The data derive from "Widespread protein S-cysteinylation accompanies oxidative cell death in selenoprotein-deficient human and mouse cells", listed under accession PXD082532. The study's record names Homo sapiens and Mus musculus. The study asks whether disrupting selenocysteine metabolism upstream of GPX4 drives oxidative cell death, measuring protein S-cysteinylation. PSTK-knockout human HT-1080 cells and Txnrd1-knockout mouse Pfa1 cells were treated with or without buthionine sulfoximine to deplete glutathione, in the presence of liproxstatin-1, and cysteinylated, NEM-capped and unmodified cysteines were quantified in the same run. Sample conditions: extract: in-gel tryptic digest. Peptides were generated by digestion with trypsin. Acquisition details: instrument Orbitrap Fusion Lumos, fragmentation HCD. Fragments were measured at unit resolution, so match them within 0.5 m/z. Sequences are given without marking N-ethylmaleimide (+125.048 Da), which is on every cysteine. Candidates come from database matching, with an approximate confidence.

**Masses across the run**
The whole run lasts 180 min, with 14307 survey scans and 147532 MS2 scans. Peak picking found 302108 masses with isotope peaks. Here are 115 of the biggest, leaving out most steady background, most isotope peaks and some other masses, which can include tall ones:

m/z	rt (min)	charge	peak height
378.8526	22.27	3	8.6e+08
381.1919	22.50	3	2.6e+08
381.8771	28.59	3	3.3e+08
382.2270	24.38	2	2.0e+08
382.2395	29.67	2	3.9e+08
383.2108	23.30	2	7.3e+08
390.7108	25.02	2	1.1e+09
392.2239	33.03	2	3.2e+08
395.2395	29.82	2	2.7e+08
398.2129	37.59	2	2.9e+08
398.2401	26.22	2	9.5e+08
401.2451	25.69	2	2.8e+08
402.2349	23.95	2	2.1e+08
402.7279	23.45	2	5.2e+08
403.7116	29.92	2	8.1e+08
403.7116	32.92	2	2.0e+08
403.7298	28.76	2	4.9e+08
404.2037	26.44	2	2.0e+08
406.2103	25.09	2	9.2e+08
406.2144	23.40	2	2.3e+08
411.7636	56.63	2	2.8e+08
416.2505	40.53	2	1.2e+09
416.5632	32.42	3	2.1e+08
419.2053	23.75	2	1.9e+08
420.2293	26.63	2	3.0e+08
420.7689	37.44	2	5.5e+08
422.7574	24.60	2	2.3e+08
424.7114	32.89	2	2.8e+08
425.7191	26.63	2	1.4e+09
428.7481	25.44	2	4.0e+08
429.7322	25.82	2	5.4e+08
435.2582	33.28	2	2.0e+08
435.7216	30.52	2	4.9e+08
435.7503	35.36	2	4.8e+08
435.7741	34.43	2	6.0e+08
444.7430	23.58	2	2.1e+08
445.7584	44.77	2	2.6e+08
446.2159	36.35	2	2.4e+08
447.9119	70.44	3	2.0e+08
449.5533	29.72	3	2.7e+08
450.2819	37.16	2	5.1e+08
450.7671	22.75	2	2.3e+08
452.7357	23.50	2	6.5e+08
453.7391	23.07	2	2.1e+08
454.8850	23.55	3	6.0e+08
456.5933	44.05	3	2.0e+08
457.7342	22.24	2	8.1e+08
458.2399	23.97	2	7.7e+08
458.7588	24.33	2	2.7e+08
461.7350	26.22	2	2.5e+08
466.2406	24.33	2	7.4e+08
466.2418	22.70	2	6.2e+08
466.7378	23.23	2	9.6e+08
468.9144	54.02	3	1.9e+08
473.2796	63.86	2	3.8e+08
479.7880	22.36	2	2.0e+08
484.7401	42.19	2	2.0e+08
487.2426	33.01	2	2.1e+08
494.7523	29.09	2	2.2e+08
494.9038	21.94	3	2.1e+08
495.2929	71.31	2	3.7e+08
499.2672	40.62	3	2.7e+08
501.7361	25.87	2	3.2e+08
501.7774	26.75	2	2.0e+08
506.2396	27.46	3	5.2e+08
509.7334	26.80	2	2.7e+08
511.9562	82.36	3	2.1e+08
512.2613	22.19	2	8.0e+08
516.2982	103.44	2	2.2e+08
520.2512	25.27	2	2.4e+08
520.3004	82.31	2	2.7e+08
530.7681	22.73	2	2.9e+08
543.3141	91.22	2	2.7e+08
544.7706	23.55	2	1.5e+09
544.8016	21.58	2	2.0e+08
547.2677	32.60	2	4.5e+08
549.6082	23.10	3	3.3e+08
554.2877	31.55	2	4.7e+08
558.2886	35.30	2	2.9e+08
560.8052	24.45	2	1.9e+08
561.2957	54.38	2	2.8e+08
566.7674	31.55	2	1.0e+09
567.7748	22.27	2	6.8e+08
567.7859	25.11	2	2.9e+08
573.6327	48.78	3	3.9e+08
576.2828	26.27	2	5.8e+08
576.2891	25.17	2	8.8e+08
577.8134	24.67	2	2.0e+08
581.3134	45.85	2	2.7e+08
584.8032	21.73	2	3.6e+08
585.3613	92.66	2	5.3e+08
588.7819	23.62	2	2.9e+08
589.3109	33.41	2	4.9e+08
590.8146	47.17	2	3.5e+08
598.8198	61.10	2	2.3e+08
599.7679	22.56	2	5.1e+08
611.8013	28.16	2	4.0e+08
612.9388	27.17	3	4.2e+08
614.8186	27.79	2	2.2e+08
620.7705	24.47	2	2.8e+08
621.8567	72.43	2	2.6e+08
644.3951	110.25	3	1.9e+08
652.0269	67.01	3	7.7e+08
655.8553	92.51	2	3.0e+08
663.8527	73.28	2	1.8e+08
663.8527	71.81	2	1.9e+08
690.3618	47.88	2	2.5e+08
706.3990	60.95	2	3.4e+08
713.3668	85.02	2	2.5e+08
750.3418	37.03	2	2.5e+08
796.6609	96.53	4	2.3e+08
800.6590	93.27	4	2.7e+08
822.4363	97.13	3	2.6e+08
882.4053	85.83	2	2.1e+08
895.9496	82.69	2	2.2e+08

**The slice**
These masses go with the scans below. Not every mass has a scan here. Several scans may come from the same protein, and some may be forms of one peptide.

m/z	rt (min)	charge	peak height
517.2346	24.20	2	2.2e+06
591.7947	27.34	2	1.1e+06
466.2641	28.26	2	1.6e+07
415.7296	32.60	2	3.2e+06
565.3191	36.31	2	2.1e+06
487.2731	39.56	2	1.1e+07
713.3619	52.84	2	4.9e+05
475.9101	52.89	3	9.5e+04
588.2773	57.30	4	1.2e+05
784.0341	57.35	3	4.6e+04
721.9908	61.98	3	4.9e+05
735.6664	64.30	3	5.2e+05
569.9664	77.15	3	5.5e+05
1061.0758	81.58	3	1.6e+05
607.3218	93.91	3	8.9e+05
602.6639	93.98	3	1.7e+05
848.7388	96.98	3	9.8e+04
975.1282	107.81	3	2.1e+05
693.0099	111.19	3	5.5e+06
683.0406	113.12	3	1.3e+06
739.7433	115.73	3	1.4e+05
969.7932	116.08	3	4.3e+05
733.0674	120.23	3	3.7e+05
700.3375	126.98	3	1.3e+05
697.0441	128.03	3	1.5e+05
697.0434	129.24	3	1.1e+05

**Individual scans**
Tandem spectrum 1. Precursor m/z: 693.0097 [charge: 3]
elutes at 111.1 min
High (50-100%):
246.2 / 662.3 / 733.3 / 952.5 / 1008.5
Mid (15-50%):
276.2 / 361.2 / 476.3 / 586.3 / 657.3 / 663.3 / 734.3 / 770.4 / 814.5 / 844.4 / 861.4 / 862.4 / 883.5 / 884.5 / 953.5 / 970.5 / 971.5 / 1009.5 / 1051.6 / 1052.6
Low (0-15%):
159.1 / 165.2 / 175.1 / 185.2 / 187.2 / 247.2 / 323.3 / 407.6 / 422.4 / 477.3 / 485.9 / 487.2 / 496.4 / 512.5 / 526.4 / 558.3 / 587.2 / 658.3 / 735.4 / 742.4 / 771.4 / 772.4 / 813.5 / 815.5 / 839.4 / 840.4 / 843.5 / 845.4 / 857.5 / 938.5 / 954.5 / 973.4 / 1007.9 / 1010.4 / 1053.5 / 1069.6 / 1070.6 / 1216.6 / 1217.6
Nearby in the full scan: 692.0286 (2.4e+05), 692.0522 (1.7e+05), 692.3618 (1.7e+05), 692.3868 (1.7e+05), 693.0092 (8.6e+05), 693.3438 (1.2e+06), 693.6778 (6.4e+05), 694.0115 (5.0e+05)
Ranked matches:
  FSDHVALLSVFQAWDDAR - almost certain, 99%
Annotated peaks: imm W = 159.1, y(1) = 175.1, y(2) = 246.2, y(3) = 361.2, y(4) = 476.3, b(9)^2+ = 485.9, b(4) = 487.2, b(10)-H2O^2+ = 526.4, a(5) = 558.3, b(5) = 586.3, b(5) M+1 = 587.2, b(6) = 657.3, b(6) M+1 = 658.3, y(5) = 662.3, y(5) M+1 = 663.3, y(6) = 733.3, y(6) M+1 = 734.3, b(7) = 770.4, b(7) M+1 = 771.4, y(7)-H2O = 843.5, y(7)-NH3 = 844.4, y(7)-NH3 M+1 = 845.4, y(7) = 861.4, y(7) M+1 = 862.4, b(8) = 883.5, b(8) M+1 = 884.5, b(9) = 970.5, b(9) M+1 = 971.5, y(8) = 1008.5, y(8) M+1 = 1009.5, b(10)-H2O = 1051.6, b(10)-H2O M+1 = 1052.6, b(10) = 1069.6, b(10) M+1 = 1070.6, b(11) = 1216.6

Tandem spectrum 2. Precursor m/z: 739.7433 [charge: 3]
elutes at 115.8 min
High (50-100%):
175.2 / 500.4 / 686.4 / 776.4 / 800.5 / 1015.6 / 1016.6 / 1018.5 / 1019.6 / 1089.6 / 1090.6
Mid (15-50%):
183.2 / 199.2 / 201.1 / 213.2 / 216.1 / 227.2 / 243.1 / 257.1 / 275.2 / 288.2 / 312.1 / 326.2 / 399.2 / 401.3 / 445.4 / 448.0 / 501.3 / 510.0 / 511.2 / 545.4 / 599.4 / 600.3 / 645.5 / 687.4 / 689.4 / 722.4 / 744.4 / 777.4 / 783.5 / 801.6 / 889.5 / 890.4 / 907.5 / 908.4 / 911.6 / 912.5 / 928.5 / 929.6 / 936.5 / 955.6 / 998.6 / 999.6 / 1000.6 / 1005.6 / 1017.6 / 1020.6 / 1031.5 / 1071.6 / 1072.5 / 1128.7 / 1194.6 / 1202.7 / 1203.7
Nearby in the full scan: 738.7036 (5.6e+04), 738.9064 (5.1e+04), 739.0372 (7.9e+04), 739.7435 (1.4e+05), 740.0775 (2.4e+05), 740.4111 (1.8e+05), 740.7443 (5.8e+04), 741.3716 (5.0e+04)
Ranked matches:
  [+42.0106]-KFESEILEAISQNSVVIIR - about even, 50%
  another sequence or form - about even, 50%
Annotated peaks: y(1) = 175.2, y(2) = 288.2, y(3) = 401.3, b(7)^2+ = 445.4, y(4) = 500.4, y(4) M+1 = 501.3, b(8)^2+ = 510.0, b(9)^2+ = 545.4, y(5) = 599.4, b(11)^2+ = 645.5, y(6) = 686.4, y(6) M+1 = 687.4, b(6) = 776.4, b(6) M+1 = 777.4, y(7)-NH3 = 783.5, y(7) = 800.5, y(7) M+1 = 801.6, b(7) = 889.5, b(7) M+1 = 890.4, y(8)-NH3 = 911.6, y(8) = 928.5, y(8) M+1 = 929.6, y(9) = 1015.6, y(9) M+1 = 1016.6, b(8) = 1018.5, b(9) = 1089.6, b(9) M+1 = 1090.6, y(10) = 1128.7, b(10) = 1202.7, b(10) M+1 = 1203.7

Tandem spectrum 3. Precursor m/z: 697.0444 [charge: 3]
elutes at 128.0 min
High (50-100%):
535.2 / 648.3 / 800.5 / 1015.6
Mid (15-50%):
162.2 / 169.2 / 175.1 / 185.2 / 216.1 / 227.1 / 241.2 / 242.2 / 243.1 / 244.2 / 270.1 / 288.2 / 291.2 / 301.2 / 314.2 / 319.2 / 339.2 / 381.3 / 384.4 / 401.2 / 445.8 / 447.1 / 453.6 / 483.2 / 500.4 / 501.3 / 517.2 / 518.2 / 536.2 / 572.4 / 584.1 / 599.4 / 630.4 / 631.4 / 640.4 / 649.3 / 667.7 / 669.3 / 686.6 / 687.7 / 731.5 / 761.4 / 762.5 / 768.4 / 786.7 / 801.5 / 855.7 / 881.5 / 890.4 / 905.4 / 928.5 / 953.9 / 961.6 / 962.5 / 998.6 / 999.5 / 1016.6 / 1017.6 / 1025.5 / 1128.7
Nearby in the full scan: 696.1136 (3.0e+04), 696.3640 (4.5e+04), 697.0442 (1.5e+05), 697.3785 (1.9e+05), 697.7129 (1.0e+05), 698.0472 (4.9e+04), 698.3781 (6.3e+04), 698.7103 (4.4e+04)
Ranked matches:
  [+42.0106]-FESEILEAISQNSVVIIR - more likely than not, 65%
  another sequence or form - less likely, 35%
Annotated peaks: a(1) = 162.2, y(1) = 175.1, y(2) = 288.2, a(2) = 291.2, b(2) = 319.2, y(3) = 401.2, y(4) = 500.4, y(4) M+1 = 501.3, b(4)-H2O = 517.2, b(4) = 535.2, b(4) M+1 = 536.2, b(10)-H2O^2+ = 572.4, y(5) = 599.4, b(5)-H2O = 630.4, b(5) = 648.3, b(5) M+1 = 649.3, y(6) = 686.6, y(6) M+1 = 687.7, b(6) = 761.4, b(6) M+1 = 762.5, y(7) = 800.5, y(7) M+1 = 801.5, b(7) = 890.4, y(8) = 928.5, y(9) = 1015.6, y(9) M+1 = 1016.6, y(10) = 1128.7

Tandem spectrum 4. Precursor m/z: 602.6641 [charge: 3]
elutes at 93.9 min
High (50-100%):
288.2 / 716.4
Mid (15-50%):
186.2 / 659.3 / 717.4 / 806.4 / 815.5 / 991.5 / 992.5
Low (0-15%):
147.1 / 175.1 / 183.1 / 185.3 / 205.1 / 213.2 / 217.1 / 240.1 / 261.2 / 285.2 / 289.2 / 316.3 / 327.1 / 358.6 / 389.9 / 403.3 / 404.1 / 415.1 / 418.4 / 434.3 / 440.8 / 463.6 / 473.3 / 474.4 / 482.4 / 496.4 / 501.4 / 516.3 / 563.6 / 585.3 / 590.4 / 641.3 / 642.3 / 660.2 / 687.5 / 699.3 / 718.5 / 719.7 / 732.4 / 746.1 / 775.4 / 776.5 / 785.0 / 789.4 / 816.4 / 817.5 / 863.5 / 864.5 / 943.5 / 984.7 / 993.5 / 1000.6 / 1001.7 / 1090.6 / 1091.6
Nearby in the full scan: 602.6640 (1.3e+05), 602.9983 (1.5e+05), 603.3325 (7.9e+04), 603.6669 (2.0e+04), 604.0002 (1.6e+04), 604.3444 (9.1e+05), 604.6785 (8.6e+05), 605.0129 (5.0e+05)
Ranked matches:
  TDKGVSAFGQVISLDLR - almost certain, 99%
Annotated peaks: y(1) = 175.1, b(2) = 217.1, y(2) = 288.2, b(3)-H2O = 327.1, y(3) = 403.3, a(5) = 473.3, b(10)^2+ = 496.4, y(4) = 516.3, y(5)-H2O = 585.3, b(7)-H2O = 641.3, b(7) = 659.3, b(7) M+1 = 660.2, y(6) = 716.4, y(6) M+1 = 717.4, b(8)-NH3 = 789.4, b(8) = 806.4, y(7) = 815.5, b(9) = 863.5, b(9) M+1 = 864.5, y(8) = 943.5, b(10) = 991.5, b(10) M+1 = 992.5, y(9) = 1000.6, y(9) M+1 = 1001.7, b(11) = 1090.6

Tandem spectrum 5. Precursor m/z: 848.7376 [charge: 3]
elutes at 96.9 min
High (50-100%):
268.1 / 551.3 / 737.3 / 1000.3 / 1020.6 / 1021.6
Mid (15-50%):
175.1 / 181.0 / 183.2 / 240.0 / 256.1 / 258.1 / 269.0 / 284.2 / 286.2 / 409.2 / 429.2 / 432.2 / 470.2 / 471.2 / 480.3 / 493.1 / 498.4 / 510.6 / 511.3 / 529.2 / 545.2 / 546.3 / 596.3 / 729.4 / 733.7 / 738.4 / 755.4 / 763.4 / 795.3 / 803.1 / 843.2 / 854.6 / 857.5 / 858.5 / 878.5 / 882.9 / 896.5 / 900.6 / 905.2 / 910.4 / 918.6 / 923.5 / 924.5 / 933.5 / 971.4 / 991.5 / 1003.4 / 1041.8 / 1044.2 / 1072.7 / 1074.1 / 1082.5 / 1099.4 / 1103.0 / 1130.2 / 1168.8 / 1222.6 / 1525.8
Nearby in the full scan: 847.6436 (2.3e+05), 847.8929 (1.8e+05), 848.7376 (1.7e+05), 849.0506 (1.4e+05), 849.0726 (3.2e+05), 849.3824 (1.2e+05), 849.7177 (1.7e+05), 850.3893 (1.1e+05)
Ranked matches:
  [+42.0106]-NELM[+15.9949]YQLEQDHDLQAILQER - more likely than not, 65%
  another sequence or form - less likely, 35%
Annotated peaks: y(1) = 175.1, a(2) = 258.1, b(2)-H2O = 268.1, b(2) or y(2)-H2O = 286.2, y(7)^2+ = 429.2, y(3) = 432.2, b(4)-NH3 = 529.2, y(4) = 545.2, y(6) = 729.4, y(12)^2+ = 733.7, y(14)^2+ = 854.6, y(7) = 857.5, y(7) M+1 = 858.5, y(15)^2+ = 918.6, y(16)^2+ = 1000.3, y(18)^2+ = 1130.2, y(10) = 1222.6

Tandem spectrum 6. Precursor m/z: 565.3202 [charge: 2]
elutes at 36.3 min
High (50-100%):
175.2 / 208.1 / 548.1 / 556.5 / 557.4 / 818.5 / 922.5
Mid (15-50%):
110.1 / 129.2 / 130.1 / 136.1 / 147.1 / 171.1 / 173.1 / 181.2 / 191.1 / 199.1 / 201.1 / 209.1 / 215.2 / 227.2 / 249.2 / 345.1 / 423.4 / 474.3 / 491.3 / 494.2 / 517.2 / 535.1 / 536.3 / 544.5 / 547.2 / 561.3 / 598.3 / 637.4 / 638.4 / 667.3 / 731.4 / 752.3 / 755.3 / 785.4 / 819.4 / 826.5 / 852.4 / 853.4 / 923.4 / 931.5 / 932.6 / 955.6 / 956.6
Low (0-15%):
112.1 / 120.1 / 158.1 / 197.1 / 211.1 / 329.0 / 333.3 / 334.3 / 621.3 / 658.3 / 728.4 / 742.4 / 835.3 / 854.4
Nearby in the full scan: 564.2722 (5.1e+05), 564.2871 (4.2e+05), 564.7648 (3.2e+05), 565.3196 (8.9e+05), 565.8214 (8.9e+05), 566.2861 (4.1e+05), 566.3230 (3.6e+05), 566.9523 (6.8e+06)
Ranked matches:
  [+42.0106]-RISAVSVAER - more likely than not, 75%
  another sequence or form - less likely, 25%
Annotated peaks: y(1)-NH3 = 158.1, a(1) = 171.1, y(1) = 175.2, b(1) = 199.1, y(4) = 474.3, precursor-H2O^2+ = 556.5, y(5) = 561.3, b(6)-H2O = 638.4, y(7) = 731.4, y(8) = 818.5, y(8) M+1 = 819.4, b(8) = 826.5, y(9) = 931.5, y(9) M+1 = 932.6, b(9) = 955.6, b(9) M+1 = 956.6

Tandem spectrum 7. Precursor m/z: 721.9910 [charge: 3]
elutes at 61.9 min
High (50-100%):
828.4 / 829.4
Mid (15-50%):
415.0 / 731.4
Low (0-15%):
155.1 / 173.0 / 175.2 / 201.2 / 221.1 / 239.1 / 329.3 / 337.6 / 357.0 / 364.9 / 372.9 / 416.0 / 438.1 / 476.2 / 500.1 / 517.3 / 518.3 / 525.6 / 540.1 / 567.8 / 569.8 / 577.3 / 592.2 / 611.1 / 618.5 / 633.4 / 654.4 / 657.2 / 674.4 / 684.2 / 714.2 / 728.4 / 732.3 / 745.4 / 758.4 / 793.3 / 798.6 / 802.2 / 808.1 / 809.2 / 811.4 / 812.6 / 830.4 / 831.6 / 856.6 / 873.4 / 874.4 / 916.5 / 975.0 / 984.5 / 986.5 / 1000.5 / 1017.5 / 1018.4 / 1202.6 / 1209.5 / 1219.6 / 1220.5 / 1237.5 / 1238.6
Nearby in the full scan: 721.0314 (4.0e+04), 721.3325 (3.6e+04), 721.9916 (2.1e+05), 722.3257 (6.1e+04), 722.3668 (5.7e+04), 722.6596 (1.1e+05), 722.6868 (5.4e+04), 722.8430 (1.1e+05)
Ranked matches:
  AEN[+0.9840]NSEVGASGYGVPGPTWDR - about even, 60%
  AENN[+0.9840]SEVGASGYGVPGPTWDR - less likely, 35%
Annotated peaks, assuming the first: a(2) = 173.0, y(1) = 175.2, b(2) = 201.2, y(5)^2+ = 337.6, y(7)^2+ = 415.0, y(3) = 476.2, b(5) = 517.3, y(4) = 577.3, y(5) = 674.4, y(6) = 731.4, y(6) M+1 = 732.3, b(7) = 745.4, y(7)-NH3 = 811.4, y(7) = 828.4, y(7) M+1 = 829.4, b(9) = 873.4, b(9) M+1 = 874.4, y(9) = 984.5, b(11) = 1017.5, b(11) M+1 = 1018.4, b(13)-H2O = 1219.6, b(13)-NH3 = 1220.5, b(13) = 1237.5, b(13) M+1 = 1238.6

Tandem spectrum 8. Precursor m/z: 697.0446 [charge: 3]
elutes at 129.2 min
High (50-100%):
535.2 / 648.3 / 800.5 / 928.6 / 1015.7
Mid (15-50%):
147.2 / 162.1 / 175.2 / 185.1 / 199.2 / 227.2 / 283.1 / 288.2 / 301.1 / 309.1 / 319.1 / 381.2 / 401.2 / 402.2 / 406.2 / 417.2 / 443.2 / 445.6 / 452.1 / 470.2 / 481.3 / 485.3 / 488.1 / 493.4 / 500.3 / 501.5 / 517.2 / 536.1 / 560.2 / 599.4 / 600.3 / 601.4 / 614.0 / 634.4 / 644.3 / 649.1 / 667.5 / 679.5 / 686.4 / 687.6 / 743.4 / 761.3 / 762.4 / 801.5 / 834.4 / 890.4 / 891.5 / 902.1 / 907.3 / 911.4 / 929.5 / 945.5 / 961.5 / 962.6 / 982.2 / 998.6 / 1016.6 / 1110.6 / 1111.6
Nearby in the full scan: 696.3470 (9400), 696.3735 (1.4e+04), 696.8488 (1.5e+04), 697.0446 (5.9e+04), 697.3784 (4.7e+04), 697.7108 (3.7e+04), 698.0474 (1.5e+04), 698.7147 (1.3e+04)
Ranked matches:
  [+42.0106]-FESEILEAISQNSVVIIR - more likely than not, 70%
  another sequence or form - less likely, 30%
Annotated peaks: a(1) = 162.1, y(1) = 175.2, y(2) = 288.2, b(2)-H2O = 301.1, b(2) = 319.1, y(3) = 401.2, y(3) M+1 = 402.2, b(3) = 406.2, y(4) = 500.3, y(4) M+1 = 501.5, b(4)-H2O = 517.2, b(4) = 535.2, y(5) = 599.4, y(11)^2+ = 600.3, b(5) = 648.3, b(5) M+1 = 649.1, y(6) = 686.4, y(6) M+1 = 687.6, b(6)-H2O = 743.4, b(6) = 761.3, y(7) = 800.5, y(7) M+1 = 801.5, b(7) = 890.4, y(8) = 928.6, y(8) M+1 = 929.5, b(8) = 961.5, y(9) = 1015.7, y(9) M+1 = 1016.6

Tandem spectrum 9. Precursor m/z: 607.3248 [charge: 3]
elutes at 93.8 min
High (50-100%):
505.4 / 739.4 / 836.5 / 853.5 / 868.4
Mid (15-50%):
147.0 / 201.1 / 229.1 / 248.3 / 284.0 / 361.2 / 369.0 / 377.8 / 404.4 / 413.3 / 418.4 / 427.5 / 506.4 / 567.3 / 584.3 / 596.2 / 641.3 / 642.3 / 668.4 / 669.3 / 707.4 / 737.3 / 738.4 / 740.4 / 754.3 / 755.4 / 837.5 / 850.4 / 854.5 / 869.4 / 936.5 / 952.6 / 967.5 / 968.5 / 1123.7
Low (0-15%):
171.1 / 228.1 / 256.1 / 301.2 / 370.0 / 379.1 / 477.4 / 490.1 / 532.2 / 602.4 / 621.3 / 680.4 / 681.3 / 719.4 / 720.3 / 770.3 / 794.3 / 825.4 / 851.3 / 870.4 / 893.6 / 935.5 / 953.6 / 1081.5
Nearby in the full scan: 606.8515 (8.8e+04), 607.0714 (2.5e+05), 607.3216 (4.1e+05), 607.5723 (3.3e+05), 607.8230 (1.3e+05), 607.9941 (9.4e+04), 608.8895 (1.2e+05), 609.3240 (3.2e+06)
Ranked matches:
  [+42.0106]-QLYHLGVVEAYSGLTK - highly likely, 90%
Annotated peaks: y(1) = 147.0, b(1) = 171.1, y(2) = 248.3, a(2) = 256.1, y(3) = 361.2, b(6)^2+ = 377.8, y(4) = 418.4, b(7)^2+ = 427.5, y(5) = 505.4, y(5) M+1 = 506.4, b(4)-NH3 = 567.3, b(4) = 584.3, y(6) = 668.4, b(5)-NH3 = 680.4, y(7) = 739.4, y(7) M+1 = 740.4, b(6) = 754.3, y(15)^2+ or a(7) = 825.4, b(7)-NH3 = 836.5, y(8)-H2O = 850.4, y(8)-H2O M+1 = 851.3, b(7) = 853.5, b(7) M+1 = 854.5, y(8) = 868.4, y(8) M+1 = 869.4, b(8) = 952.6, b(8) M+1 = 953.6, y(9) = 967.5, y(9) M+1 = 968.5, b(9) = 1081.5, y(11) = 1123.7

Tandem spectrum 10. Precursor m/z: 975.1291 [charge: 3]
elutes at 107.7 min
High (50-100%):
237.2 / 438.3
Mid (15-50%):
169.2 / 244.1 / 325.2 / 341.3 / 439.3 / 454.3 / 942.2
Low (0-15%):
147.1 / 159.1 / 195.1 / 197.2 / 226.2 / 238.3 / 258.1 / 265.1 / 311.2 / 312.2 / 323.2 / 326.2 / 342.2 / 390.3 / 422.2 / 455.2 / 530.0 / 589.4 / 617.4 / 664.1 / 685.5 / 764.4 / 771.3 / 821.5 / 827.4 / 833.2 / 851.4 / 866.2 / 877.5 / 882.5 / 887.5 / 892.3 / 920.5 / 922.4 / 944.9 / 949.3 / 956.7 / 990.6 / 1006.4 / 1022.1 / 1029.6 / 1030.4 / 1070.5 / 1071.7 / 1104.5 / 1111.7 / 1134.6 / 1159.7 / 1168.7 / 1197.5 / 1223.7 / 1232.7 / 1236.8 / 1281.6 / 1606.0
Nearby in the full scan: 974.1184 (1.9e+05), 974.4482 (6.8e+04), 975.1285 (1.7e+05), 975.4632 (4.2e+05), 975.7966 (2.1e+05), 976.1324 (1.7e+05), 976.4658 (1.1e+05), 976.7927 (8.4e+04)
Ranked matches:
  TYPVQEYFLEDCIQM[+15.9949]THFVPPPK - almost certain, 99%
Annotated peaks: y(1) = 147.1, y(2)-H2O = 226.2, a(2) = 237.2, y(2) = 244.1, b(2) = 265.1, y(3)-H2O = 323.2, y(3) = 341.3, y(4) = 438.3, y(4) M+1 = 439.3, b(5) = 589.4, y(7) = 821.5, y(13)^2+ = 827.4, y(21)^3+ = 887.5, y(8) = 922.4, y(16)^2+ = 1022.1, y(10) = 1197.5, y(20)^2+ = 1281.6

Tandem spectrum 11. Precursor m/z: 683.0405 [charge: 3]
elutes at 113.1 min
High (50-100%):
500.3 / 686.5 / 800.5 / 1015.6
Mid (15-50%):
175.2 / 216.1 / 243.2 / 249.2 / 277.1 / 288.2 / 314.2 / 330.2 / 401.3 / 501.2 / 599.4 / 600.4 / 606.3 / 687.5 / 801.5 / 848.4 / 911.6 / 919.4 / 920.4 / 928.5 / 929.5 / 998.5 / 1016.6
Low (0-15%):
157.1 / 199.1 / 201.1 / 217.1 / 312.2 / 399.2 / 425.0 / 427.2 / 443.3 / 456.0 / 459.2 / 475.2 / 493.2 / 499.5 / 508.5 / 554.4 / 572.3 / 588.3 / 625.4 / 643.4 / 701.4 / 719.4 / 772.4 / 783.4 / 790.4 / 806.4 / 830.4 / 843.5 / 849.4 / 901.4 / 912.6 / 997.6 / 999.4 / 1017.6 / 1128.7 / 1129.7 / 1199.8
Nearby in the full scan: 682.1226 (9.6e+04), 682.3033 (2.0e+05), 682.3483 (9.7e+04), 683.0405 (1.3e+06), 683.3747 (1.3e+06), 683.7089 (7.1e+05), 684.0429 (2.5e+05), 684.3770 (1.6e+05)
Ranked matches:
  FESEILEAISQNSVVIIR - almost certain, 99%
Annotated peaks: y(1)-H2O = 157.1, y(1) = 175.2, y(3)^2+ = 201.1, a(2) = 249.2, b(2) = 277.1, y(2) = 288.2, y(3) = 401.3, b(4)-H2O = 475.2, b(4) = 493.2, y(4) = 500.3, y(4) M+1 = 501.2, y(9)^2+ = 508.5, b(5)-H2O = 588.3, y(5) = 599.4, b(5) = 606.3, y(6) = 686.5, y(6) M+1 = 687.5, b(6)-H2O = 701.4, b(6) = 719.4, y(7)-NH3 = 783.4, y(7) = 800.5, y(7) M+1 = 801.5, b(7)-H2O = 830.4, b(7) = 848.4, b(7) M+1 = 849.4, b(8)-H2O = 901.4, b(8) = 919.4, b(8) M+1 = 920.4, y(8) = 928.5, y(8) M+1 = 929.5, y(9)-H2O = 997.6, y(9) = 1015.6, y(9) M+1 = 1016.6, y(10) = 1128.7, y(10) M+1 = 1129.7, y(11) = 1199.8

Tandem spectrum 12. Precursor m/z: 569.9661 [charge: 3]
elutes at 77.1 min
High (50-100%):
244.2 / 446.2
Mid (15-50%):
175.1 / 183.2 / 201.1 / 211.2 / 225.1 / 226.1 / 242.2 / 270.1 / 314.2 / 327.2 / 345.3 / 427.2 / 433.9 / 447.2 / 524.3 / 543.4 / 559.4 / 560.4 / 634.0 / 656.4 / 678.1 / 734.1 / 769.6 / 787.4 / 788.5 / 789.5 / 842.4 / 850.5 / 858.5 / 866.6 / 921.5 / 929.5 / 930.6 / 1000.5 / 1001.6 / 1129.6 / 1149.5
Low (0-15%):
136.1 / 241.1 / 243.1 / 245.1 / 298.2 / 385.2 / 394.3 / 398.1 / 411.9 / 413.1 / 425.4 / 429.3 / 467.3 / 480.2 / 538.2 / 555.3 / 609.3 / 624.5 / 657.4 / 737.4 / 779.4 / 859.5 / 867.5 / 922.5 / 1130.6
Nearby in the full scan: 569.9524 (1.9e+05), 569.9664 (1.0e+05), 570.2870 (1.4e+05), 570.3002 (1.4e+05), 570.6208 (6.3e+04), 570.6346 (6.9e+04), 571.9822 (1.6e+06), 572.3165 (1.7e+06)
Ranked matches:
  LQISHEAAACITGLR - almost certain, 99%
Annotated peaks: y(1) = 175.1, b(2)-NH3 = 225.1, b(2) = 242.2, a(3) or y(3)-H2O = 327.2, y(3) = 345.3, y(6)^2+ = 394.3, y(4) = 446.2, y(4) M+1 = 447.2, y(5) = 559.4, y(5) M+1 = 560.4, y(11)^2+ = 634.0, y(13)^2+ = 734.1, b(7) = 779.4, y(6) = 787.4, b(8) = 850.5, y(7) = 858.5, y(7) M+1 = 859.5, b(9) = 921.5, b(9) M+1 = 922.5, y(8) = 929.5, y(8) M+1 = 930.6, y(9) = 1000.5, y(9) M+1 = 1001.6, y(10) = 1129.6, y(10) M+1 = 1130.6, b(10) = 1149.5

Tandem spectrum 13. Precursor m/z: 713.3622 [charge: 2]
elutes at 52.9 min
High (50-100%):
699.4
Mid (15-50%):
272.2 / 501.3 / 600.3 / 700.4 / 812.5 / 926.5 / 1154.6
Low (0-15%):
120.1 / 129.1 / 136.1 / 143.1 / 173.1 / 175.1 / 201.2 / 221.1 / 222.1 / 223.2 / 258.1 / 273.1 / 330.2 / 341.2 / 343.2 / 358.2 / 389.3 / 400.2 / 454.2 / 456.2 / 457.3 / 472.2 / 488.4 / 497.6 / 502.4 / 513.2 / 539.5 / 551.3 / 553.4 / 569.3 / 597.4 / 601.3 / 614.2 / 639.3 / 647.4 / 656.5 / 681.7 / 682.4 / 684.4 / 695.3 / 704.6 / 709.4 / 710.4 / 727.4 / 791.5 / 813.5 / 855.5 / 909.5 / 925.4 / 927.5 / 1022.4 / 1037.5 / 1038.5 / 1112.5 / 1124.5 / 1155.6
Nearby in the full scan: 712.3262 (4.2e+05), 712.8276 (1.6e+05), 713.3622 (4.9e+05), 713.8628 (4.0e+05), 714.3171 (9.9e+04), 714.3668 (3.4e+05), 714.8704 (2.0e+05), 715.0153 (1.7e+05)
Ranked matches:
  AAECNIVVTQPR - almost certain, 99%
Annotated peaks: b(2) = 143.1, y(1) = 175.1, y(2) or b(3) = 272.2, y(6)-H2O^2+ = 341.2, y(3) = 400.2, a(4) = 472.2, y(4) = 501.3, y(4) M+1 = 502.4, y(5) = 600.3, y(5) M+1 = 601.3, b(5) = 614.2, y(6)-NH3 = 682.4, y(6) = 699.4, y(6) M+1 = 700.4, precursor-H2O^2+ = 704.6, b(6)-H2O = 709.4, b(6)-NH3 = 710.4, b(6) = 727.4, y(7) = 812.5, y(7) M+1 = 813.5, y(8)-NH3 = 909.5, b(8) = 925.4, y(8) = 926.5, y(8) M+1 = 927.5, y(9) or b(10) = 1154.6

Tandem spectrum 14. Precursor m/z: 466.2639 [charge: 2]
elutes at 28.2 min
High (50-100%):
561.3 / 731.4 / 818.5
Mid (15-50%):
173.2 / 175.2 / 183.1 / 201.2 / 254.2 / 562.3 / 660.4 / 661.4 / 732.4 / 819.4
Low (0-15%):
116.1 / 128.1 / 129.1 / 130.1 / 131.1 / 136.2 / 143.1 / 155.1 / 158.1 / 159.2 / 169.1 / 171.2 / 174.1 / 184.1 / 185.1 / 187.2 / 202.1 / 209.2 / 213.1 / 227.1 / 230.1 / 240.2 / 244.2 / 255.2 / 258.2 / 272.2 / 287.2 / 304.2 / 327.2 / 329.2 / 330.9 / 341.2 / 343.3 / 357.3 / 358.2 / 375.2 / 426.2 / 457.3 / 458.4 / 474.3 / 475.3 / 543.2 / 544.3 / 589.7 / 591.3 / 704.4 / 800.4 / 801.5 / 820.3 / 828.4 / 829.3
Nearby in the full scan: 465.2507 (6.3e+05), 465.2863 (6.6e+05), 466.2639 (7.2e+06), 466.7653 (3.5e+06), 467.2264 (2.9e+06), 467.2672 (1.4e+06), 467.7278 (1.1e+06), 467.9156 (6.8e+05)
Ranked matches:
  ISAVSVAER - almost certain, 99%
Annotated peaks: a(2) = 173.2, y(1) = 175.2, b(2)-H2O = 183.1, b(2) = 201.2, a(3) = 244.2, b(3)-H2O = 254.2, b(3) = 272.2, y(2)-NH3 = 287.2, y(2) = 304.2, a(4) = 343.3, y(3)-NH3 = 358.2, y(3) = 375.2, y(4) = 474.3, y(4) M+1 = 475.3, y(5) = 561.3, y(5) M+1 = 562.3, y(6) = 660.4, y(6) M+1 = 661.4, y(7) = 731.4, y(7) M+1 = 732.4, y(8)-H2O = 800.4, y(8) = 818.5, y(8) M+1 = 819.4

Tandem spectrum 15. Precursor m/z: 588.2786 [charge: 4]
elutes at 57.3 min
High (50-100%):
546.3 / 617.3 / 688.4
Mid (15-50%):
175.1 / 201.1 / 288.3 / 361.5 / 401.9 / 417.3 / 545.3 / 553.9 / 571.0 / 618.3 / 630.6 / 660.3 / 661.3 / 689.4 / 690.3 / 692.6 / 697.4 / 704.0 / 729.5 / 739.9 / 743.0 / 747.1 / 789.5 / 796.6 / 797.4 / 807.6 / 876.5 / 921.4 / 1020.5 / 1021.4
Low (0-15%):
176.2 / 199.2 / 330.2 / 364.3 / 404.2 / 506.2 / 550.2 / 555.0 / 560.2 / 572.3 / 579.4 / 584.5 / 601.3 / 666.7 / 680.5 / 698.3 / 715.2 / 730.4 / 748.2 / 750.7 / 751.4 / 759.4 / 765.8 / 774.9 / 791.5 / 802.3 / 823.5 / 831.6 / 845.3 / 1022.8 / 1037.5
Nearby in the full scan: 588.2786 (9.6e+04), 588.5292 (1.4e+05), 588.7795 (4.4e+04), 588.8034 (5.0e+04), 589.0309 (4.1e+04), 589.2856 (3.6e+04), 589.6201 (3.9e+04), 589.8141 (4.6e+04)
Ranked matches:
  GRDSEDFNVKEEANAAAEEIR - almost certain, 99%
Annotated peaks: y(1) = 175.1, y(2) = 288.3, b(7)^2+ = 404.2, y(3) = 417.3, b(5) = 545.3, y(4) = 546.3, y(5) = 617.3, y(5) M+1 = 618.3, b(6) = 660.3, b(6) M+1 = 661.3, y(6) = 688.4, y(6) M+1 = 689.4, b(12)^2+ = 704.0, y(7) = 759.4, b(14)^2+ = 796.6, b(8) = 921.4, b(9) = 1020.5, b(9) M+1 = 1021.4

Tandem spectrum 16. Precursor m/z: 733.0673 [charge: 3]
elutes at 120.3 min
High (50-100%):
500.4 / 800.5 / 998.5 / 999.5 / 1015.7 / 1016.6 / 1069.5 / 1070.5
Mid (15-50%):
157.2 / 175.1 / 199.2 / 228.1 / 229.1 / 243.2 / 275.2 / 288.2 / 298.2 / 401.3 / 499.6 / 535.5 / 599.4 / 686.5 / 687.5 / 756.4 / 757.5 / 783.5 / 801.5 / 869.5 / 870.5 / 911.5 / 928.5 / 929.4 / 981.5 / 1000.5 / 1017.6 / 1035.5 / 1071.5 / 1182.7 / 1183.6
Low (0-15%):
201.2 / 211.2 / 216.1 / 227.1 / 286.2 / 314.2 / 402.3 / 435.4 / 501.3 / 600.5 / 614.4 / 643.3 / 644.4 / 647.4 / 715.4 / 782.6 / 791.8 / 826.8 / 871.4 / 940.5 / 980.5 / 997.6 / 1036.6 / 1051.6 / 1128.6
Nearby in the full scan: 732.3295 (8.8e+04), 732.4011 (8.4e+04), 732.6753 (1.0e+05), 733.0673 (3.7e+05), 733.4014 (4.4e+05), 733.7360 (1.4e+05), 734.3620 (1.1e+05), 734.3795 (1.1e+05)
Against scan 11, the neutral mass is about 150.08 Da heavier. Recurring here: that scan's y(3)^2+, y(4), y(5), y(6), y(7), y(8), y(9) and y(10). Moved by the same mass: scan 11's b(4) to 643.3 (b(5) here), b(6) to 869.5 (b(7) here), b(7) to 998.5 (b(8) here), b(8) to 1069.5 (b(9) here).
Ranked matches:
  KFESEILEAISQNSVVIIR with a sodium ion in place of a proton (+21.982 Da); the site is not settled - highly likely, 90%
Annotated peaks: y(1)-H2O = 157.2, y(1) = 175.1, y(3)^2+ = 201.2, y(2) = 288.2, y(3) = 401.3, b(7)^2+ = 435.4, y(4) = 500.4, y(4) M+1 = 501.3, b(9)^2+ = 535.5, y(5) = 599.4, b(5) = 643.3, y(6) = 686.5, y(6) M+1 = 687.5, b(6) or b(13)^2+ = 756.4, y(7)-H2O = 782.6, y(7)-NH3 = 783.5, y(7) = 800.5, y(7) M+1 = 801.5, b(7) = 869.5, b(7) M+1 = 870.5, y(8)-NH3 = 911.5, y(8) = 928.5, y(8) M+1 = 929.4, b(8)-H2O = 980.5, y(9)-H2O = 997.6, b(8) = 998.5, b(8) M+1 = 999.5, y(9) = 1015.7, y(9) M+1 = 1016.6, y(18)^2+ = 1035.5, b(9)-H2O = 1051.6, b(9) = 1069.5, b(9) M+1 = 1070.5, y(10) = 1128.6, b(10) = 1182.7, b(10) M+1 = 1183.6

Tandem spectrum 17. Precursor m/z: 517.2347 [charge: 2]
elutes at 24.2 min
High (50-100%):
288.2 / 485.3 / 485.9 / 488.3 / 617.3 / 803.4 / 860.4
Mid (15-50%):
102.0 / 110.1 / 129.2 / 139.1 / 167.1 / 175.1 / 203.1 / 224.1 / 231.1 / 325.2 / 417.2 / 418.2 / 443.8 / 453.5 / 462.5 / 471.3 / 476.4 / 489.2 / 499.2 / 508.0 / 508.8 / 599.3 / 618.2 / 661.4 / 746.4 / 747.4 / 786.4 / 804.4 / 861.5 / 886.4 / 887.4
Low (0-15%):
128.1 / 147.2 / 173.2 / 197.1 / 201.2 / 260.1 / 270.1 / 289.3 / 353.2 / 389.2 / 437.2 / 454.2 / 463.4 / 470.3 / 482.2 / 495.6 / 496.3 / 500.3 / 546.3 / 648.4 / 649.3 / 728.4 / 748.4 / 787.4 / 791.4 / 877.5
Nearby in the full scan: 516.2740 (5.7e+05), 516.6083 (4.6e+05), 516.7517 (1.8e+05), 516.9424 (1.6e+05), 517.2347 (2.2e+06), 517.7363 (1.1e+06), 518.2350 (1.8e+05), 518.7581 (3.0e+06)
Ranked matches:
  [+26.0157]-M[+15.9949]GGEEAEIR - highly likely, 90%
Annotated peaks: y(1) = 175.1, a(2) = 203.1, b(2) = 231.1, a(3) = 260.1, b(3)-H2O = 270.1, y(2) = 288.2, a(4) = 389.2, b(4) or y(3) = 417.2, y(4)-H2O = 470.3, y(4)-NH3 = 471.3, y(4) = 488.3, y(4) M+1 = 489.2, b(5) = 546.3, y(5)-H2O or b(6)-H2O = 599.3, y(5) = 617.3, y(5) M+1 = 618.2, y(6) = 746.4, y(6) M+1 = 747.4, y(7)-NH3 = 786.4, y(7) = 803.4, y(7) M+1 = 804.4, y(8) = 860.4, y(8) M+1 = 861.5

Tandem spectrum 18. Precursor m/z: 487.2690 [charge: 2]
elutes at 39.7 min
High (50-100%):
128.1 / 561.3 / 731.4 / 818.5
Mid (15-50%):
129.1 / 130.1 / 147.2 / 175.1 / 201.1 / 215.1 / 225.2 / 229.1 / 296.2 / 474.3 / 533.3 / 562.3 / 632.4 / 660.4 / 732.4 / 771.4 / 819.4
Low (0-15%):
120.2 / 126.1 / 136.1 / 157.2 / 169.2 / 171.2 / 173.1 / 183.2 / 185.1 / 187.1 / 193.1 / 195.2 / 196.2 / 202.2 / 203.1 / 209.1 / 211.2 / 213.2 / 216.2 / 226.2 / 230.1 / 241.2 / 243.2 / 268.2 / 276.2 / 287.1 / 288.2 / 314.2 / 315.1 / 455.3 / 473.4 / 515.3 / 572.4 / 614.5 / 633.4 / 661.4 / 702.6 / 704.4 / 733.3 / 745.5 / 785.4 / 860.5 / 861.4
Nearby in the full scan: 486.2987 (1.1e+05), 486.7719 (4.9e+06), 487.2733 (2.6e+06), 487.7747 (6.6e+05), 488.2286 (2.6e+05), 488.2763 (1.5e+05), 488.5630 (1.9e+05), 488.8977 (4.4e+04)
Against scan 14, this peptide measures about 42.01 Da heavier. Shared peaks include scan 14's y(1), y(4), y(5), y(6), y(7) and y(8). Moved by the same mass: that scan's b(2) to 243.2, b(3) to 314.2.
Ranked matches:
  [+42.0106]-ISAVSVAER - more likely than not, 80%
  another sequence or form - less likely, 20%
Annotated peaks: a(1) = 128.1, y(1)-H2O = 157.2, y(1) = 175.1, a(2) = 215.1, b(2)-H2O = 225.2, b(2) = 243.2, y(2)-NH3 = 287.1, b(3)-H2O = 296.2, b(3) = 314.2, y(4) = 474.3, y(5) = 561.3, y(5) M+1 = 562.3, y(6) = 660.4, y(6) M+1 = 661.4, y(7) = 731.4, y(7) M+1 = 732.4, y(8) = 818.5, y(8) M+1 = 819.4

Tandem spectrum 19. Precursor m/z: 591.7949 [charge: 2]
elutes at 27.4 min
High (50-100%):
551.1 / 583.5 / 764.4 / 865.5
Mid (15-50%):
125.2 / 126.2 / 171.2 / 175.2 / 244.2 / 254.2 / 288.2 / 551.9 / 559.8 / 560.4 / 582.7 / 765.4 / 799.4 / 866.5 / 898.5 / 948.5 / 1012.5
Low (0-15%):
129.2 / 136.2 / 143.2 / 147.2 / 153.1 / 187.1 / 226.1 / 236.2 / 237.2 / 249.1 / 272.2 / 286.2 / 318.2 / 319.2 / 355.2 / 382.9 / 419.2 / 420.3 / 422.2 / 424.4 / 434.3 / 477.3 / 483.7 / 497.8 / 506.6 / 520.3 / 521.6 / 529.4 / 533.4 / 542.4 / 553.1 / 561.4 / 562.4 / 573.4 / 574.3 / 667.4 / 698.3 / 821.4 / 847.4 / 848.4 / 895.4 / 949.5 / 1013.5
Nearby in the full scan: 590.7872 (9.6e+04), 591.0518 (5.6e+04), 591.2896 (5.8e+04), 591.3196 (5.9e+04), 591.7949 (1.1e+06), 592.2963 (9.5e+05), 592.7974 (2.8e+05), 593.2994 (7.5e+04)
Ranked matches:
  [+42.0106]-KM[+15.9949]TPSYEIR - highly likely, 90%
Annotated peaks: imm Y = 136.2, a(1) = 143.2, b(1) = 171.2, y(1) = 175.2, y(2) = 288.2, b(2) = 318.2, y(6)^2+ = 382.9, b(3) = 419.2, precursor-H2O^2+ = 582.7, y(5) = 667.4, y(6) = 764.4, y(6) M+1 = 765.4, y(7)-H2O = 847.4, y(7) = 865.5, y(7) M+1 = 866.5, b(7) = 895.4, y(8) = 1012.5, y(8) M+1 = 1013.5

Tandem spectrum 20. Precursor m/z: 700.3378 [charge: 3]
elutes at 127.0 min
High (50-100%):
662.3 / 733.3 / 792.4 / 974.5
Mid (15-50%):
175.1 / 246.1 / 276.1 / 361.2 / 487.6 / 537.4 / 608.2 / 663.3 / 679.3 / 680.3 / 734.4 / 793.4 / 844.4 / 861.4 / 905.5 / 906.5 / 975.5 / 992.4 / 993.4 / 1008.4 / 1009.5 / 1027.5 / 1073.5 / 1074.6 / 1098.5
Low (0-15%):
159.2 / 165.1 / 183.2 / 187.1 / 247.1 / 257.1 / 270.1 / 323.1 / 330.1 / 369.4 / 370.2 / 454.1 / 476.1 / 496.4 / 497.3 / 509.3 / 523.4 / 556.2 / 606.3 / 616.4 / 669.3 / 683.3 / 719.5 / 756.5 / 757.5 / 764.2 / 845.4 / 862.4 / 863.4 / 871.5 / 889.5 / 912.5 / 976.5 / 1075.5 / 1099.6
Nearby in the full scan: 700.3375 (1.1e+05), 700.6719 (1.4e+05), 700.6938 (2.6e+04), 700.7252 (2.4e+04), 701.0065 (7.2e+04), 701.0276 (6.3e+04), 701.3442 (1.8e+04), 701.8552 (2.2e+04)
Against scan 1, this peptide measures about 21.98 Da heavier. Shared peaks include scan 1's y(1), y(2), y(3), y(4), y(5), y(6), y(7) and y(8). Shifted by that mass: scan 1's b(4) to 509.3, b(5) to 608.2, b(6) to 679.3, b(7) to 792.4, b(8) to 905.5.
Ranked matches:
  FSDHVALLSVFQAWDDAR, carrying a sodium ion in place of a proton (+21.982 Da) at an undetermined site - highly likely, 90%
Annotated peaks: imm W = 159.2, y(1) = 175.1, y(2) = 246.1, y(3) = 361.2, y(4) = 476.1, b(4) = 509.3, b(10)-H2O^2+ = 537.4, b(5) = 608.2, y(5) = 662.3, y(5) M+1 = 663.3, b(6) = 679.3, b(6) M+1 = 680.3, b(13)^2+ = 719.5, y(6) = 733.3, y(6) M+1 = 734.4, b(7) = 792.4, b(7) M+1 = 793.4, y(7) = 861.4, y(7) M+1 = 862.4, b(8) = 905.5, b(8) M+1 = 906.5, b(9)-H2O = 974.5, b(9)-H2O M+1 = 975.5, b(9) = 992.4, b(9) M+1 = 993.4, y(8) = 1008.4, y(8) M+1 = 1009.5, b(10)-H2O = 1073.5, b(10)-H2O M+1 = 1074.6

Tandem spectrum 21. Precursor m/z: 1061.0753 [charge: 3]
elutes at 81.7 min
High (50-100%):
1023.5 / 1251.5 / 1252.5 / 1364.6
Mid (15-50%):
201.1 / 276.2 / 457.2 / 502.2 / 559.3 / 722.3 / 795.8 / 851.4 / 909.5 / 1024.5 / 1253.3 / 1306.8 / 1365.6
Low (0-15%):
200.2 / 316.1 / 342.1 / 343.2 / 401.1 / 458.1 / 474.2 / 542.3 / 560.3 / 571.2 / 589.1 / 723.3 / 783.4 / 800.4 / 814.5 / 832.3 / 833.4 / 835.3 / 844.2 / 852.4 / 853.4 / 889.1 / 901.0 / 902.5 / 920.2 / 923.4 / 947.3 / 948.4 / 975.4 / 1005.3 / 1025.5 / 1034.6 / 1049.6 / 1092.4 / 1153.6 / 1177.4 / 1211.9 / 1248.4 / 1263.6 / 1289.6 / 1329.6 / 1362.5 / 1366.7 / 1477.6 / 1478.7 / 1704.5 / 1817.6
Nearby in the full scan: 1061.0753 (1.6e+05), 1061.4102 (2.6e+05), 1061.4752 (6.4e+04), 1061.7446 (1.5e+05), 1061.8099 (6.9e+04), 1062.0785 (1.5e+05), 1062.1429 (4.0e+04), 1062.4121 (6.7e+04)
Ranked matches:
  DKDDDGGEDDDANCNLICGDEYGPETR - almost certain, 99%
Annotated peaks: y(2) = 276.2, b(3)-NH3 = 342.1, b(4)-NH3 = 457.2, b(4)-NH3 M+1 = 458.1, b(4) = 474.2, y(4) = 502.2, y(5)-NH3 = 542.3, y(5) = 559.3, y(5) M+1 = 560.3, b(5)-H2O = 571.2, b(5) or b(11)^2+ = 589.1, y(6) = 722.3, y(6) M+1 = 723.3, b(14)^2+ = 795.8, b(8) = 832.3, y(7)-H2O = 833.4, b(15)-NH3^2+ or b(15)-H2O^2+ = 844.2, y(7) = 851.4, y(7) M+1 = 852.4, b(16)^2+ = 909.5, b(9) = 947.3, y(9)-H2O = 1005.3, y(9) = 1023.5, y(9) M+1 = 1024.5, b(11) = 1177.4, b(12) = 1248.4, y(10) = 1251.5, y(10) M+1 = 1252.5, b(13) = 1362.5, y(11) = 1364.6, y(11) M+1 = 1365.6, y(12) = 1477.6, y(12) M+1 = 1478.7, b(15) = 1704.5, b(16) = 1817.6

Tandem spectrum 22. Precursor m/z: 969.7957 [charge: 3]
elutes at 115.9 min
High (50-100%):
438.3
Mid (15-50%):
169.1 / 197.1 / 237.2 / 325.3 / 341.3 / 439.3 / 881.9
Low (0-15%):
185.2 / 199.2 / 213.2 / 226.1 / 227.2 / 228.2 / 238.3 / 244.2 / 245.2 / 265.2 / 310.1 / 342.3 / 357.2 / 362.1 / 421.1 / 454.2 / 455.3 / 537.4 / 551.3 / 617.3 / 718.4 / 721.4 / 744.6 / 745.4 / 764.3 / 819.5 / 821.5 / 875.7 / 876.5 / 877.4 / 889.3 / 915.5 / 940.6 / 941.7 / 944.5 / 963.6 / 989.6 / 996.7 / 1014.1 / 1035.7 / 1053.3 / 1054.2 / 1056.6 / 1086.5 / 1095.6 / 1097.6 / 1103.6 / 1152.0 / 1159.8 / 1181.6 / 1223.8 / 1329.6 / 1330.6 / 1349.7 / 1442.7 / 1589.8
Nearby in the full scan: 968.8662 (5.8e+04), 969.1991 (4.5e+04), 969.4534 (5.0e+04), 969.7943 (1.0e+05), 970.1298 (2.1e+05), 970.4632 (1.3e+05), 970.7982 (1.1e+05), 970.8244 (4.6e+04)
Relative to scan 10, the neutral mass is about 16.00 Da lighter. Shared peaks include scan 10's b(2), y(2), y(3), y(4) and y(7). Shifted by that mass, divided by the ion's charge: that scan's y(10) to 1181.6, y(13)^2+ to 819.5, y(16)^2+ to 1014.1, y(21)^3+ to 881.9.
Ranked matches:
  TYPVQEYFLEDCIQMTHFVPPPK - almost certain, 99%
Annotated peaks: y(2)-H2O = 226.1, y(2)-NH3 = 227.2, a(2) = 237.2, y(2) = 244.2, b(2) = 265.2, y(3) = 341.3, b(3) = 362.1, y(4) = 438.3, y(4) M+1 = 439.3, y(5) = 537.4, b(6) = 718.4, y(13)^2+ = 819.5, y(7) = 821.5, y(21)^3+ = 881.9, y(15)^2+ = 940.6, y(16)^2+ = 1014.1, y(17)-H2O^2+ = 1086.5, y(17)^2+ = 1095.6, b(17)-H2O^2+ = 1103.6, y(10) = 1181.6

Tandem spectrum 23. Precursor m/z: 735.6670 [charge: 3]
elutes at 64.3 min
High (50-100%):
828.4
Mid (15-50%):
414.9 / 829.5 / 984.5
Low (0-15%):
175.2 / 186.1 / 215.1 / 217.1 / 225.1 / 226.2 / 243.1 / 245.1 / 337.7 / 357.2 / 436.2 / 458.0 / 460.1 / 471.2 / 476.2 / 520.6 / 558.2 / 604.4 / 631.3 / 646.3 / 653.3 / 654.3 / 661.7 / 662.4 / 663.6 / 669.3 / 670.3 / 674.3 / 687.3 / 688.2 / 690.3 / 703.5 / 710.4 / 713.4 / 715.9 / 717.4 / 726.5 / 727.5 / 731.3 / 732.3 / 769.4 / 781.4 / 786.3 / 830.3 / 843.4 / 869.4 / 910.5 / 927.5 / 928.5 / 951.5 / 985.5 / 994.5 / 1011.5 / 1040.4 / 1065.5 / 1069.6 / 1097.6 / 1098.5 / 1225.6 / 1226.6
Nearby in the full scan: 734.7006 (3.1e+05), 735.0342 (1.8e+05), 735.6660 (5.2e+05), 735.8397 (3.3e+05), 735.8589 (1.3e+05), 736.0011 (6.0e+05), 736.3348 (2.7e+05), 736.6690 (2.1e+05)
Ranked matches:
  [+42.0106]-AENNSEVGASGYGVPGPTWDR - more likely than not, 80%
  another sequence or form - less likely, 20%
Annotated peaks: y(1) = 175.2, a(2) = 215.1, b(2)-H2O = 225.1, b(2) = 243.1, y(5)^2+ = 337.7, b(3) = 357.2, y(7)^2+ = 414.9, b(4) = 471.2, y(3) = 476.2, b(5) = 558.2, y(12)^2+ = 646.3, b(6)-H2O = 669.3, y(5) = 674.3, b(6) = 687.3, y(14)^2+ = 710.4, y(6)-H2O = 713.4, y(6) = 731.3, b(7)-NH3 = 769.4, b(7) = 786.3, y(7) = 828.4, y(7) M+1 = 829.5, b(8) = 843.4, y(8)-NH3 = 910.5, y(8) = 927.5, y(8) M+1 = 928.5, y(9) = 984.5, y(9) M+1 = 985.5, b(11)-H2O = 1040.4

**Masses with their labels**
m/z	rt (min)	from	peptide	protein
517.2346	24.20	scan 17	[+26.0157]-M[+15.9949]GGEEAEIR	DHX9
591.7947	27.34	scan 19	[+42.0106]-KM[+15.9949]TPSYEIR	DHX9
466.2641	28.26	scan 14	ISAVSVAER	DHX9
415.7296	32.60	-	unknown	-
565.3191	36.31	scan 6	[+42.0106]-RISAVSVAER (uncertain)	DHX9, if the peptide is right
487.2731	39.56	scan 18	[+42.0106]-ISAVSVAER (uncertain)	DHX9, if the peptide is right
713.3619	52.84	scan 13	AAECNIVVTQPR	DHX9
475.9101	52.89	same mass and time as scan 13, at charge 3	AAECNIVVTQPR	DHX9
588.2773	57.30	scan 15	GRDSEDFNVKEEANAAAEEIR	PUS3
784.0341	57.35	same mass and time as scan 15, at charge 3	GRDSEDFNVKEEANAAAEEIR	PUS3
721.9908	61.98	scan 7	AEN[+0.9840]NSEVGASGYGVPGPTWDR (site uncertain)	DHX9
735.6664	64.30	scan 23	[+42.0106]-AENNSEVGASGYGVPGPTWDR (uncertain)	DHX9, if the peptide is right
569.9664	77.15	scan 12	LQISHEAAACITGLR	DHX9
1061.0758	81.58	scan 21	DKDDDGGEDDDANCNLICGDEYGPETR	DHX9
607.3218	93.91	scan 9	[+42.0106]-QLYHLGVVEAYSGLTK	DHX9
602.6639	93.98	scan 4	TDKGVSAFGQVISLDLR	PUS3
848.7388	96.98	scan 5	[+42.0106]-NELM[+15.9949]YQLEQDHDLQAILQER (uncertain)	DHX9, if the peptide is right
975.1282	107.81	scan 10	TYPVQEYFLEDCIQM[+15.9949]THFVPPPK	DHX9
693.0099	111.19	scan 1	FSDHVALLSVFQAWDDAR	DHX9
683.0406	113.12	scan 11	FESEILEAISQNSVVIIR	DHX9
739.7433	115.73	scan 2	[+42.0106]-KFESEILEAISQNSVVIIR (only a guess)	DHX9, if the peptide is right
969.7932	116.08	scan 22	TYPVQEYFLEDCIQMTHFVPPPK	DHX9
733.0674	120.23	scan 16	KFESEILEAISQNSVVIIR with a sodium ion in place of a proton (+21.982 Da) (unlocalised)	DHX9
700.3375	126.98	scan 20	FSDHVALLSVFQAWDDAR + a sodium ion in place of a proton (+21.982 Da) (site open)	DHX9
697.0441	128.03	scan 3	[+42.0106]-FESEILEAISQNSVVIIR (uncertain)	DHX9, if the peptide is right
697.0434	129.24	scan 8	[+42.0106]-FESEILEAISQNSVVIIR (uncertain)	DHX9, if the peptide is right

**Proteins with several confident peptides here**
- Scans 1, 7, 9, 10, 11, 12, 13, 14, 16, 17, 19, 20, 21 and 22: 12 peptides of ATP-dependent RNA helicase A (DHX9, Q08211, Homo sapiens). These scans cover residues 16-24, 121-141, 249-264, 392-410, 435-446, 448-456, 567-589, 595-621, 912-938 and 1090-1104 of its 1270 residues. Scans 2, 3, 5, 6, 8, 18 and 23 may belong here too.
- Scans 4 and 15: 2 peptides of tRNA pseudouridine(38/39) synthase (PUS3, Q9BZE2, Homo sapiens). These scans cover residues 117-133 and 139-159 of its 481 residues.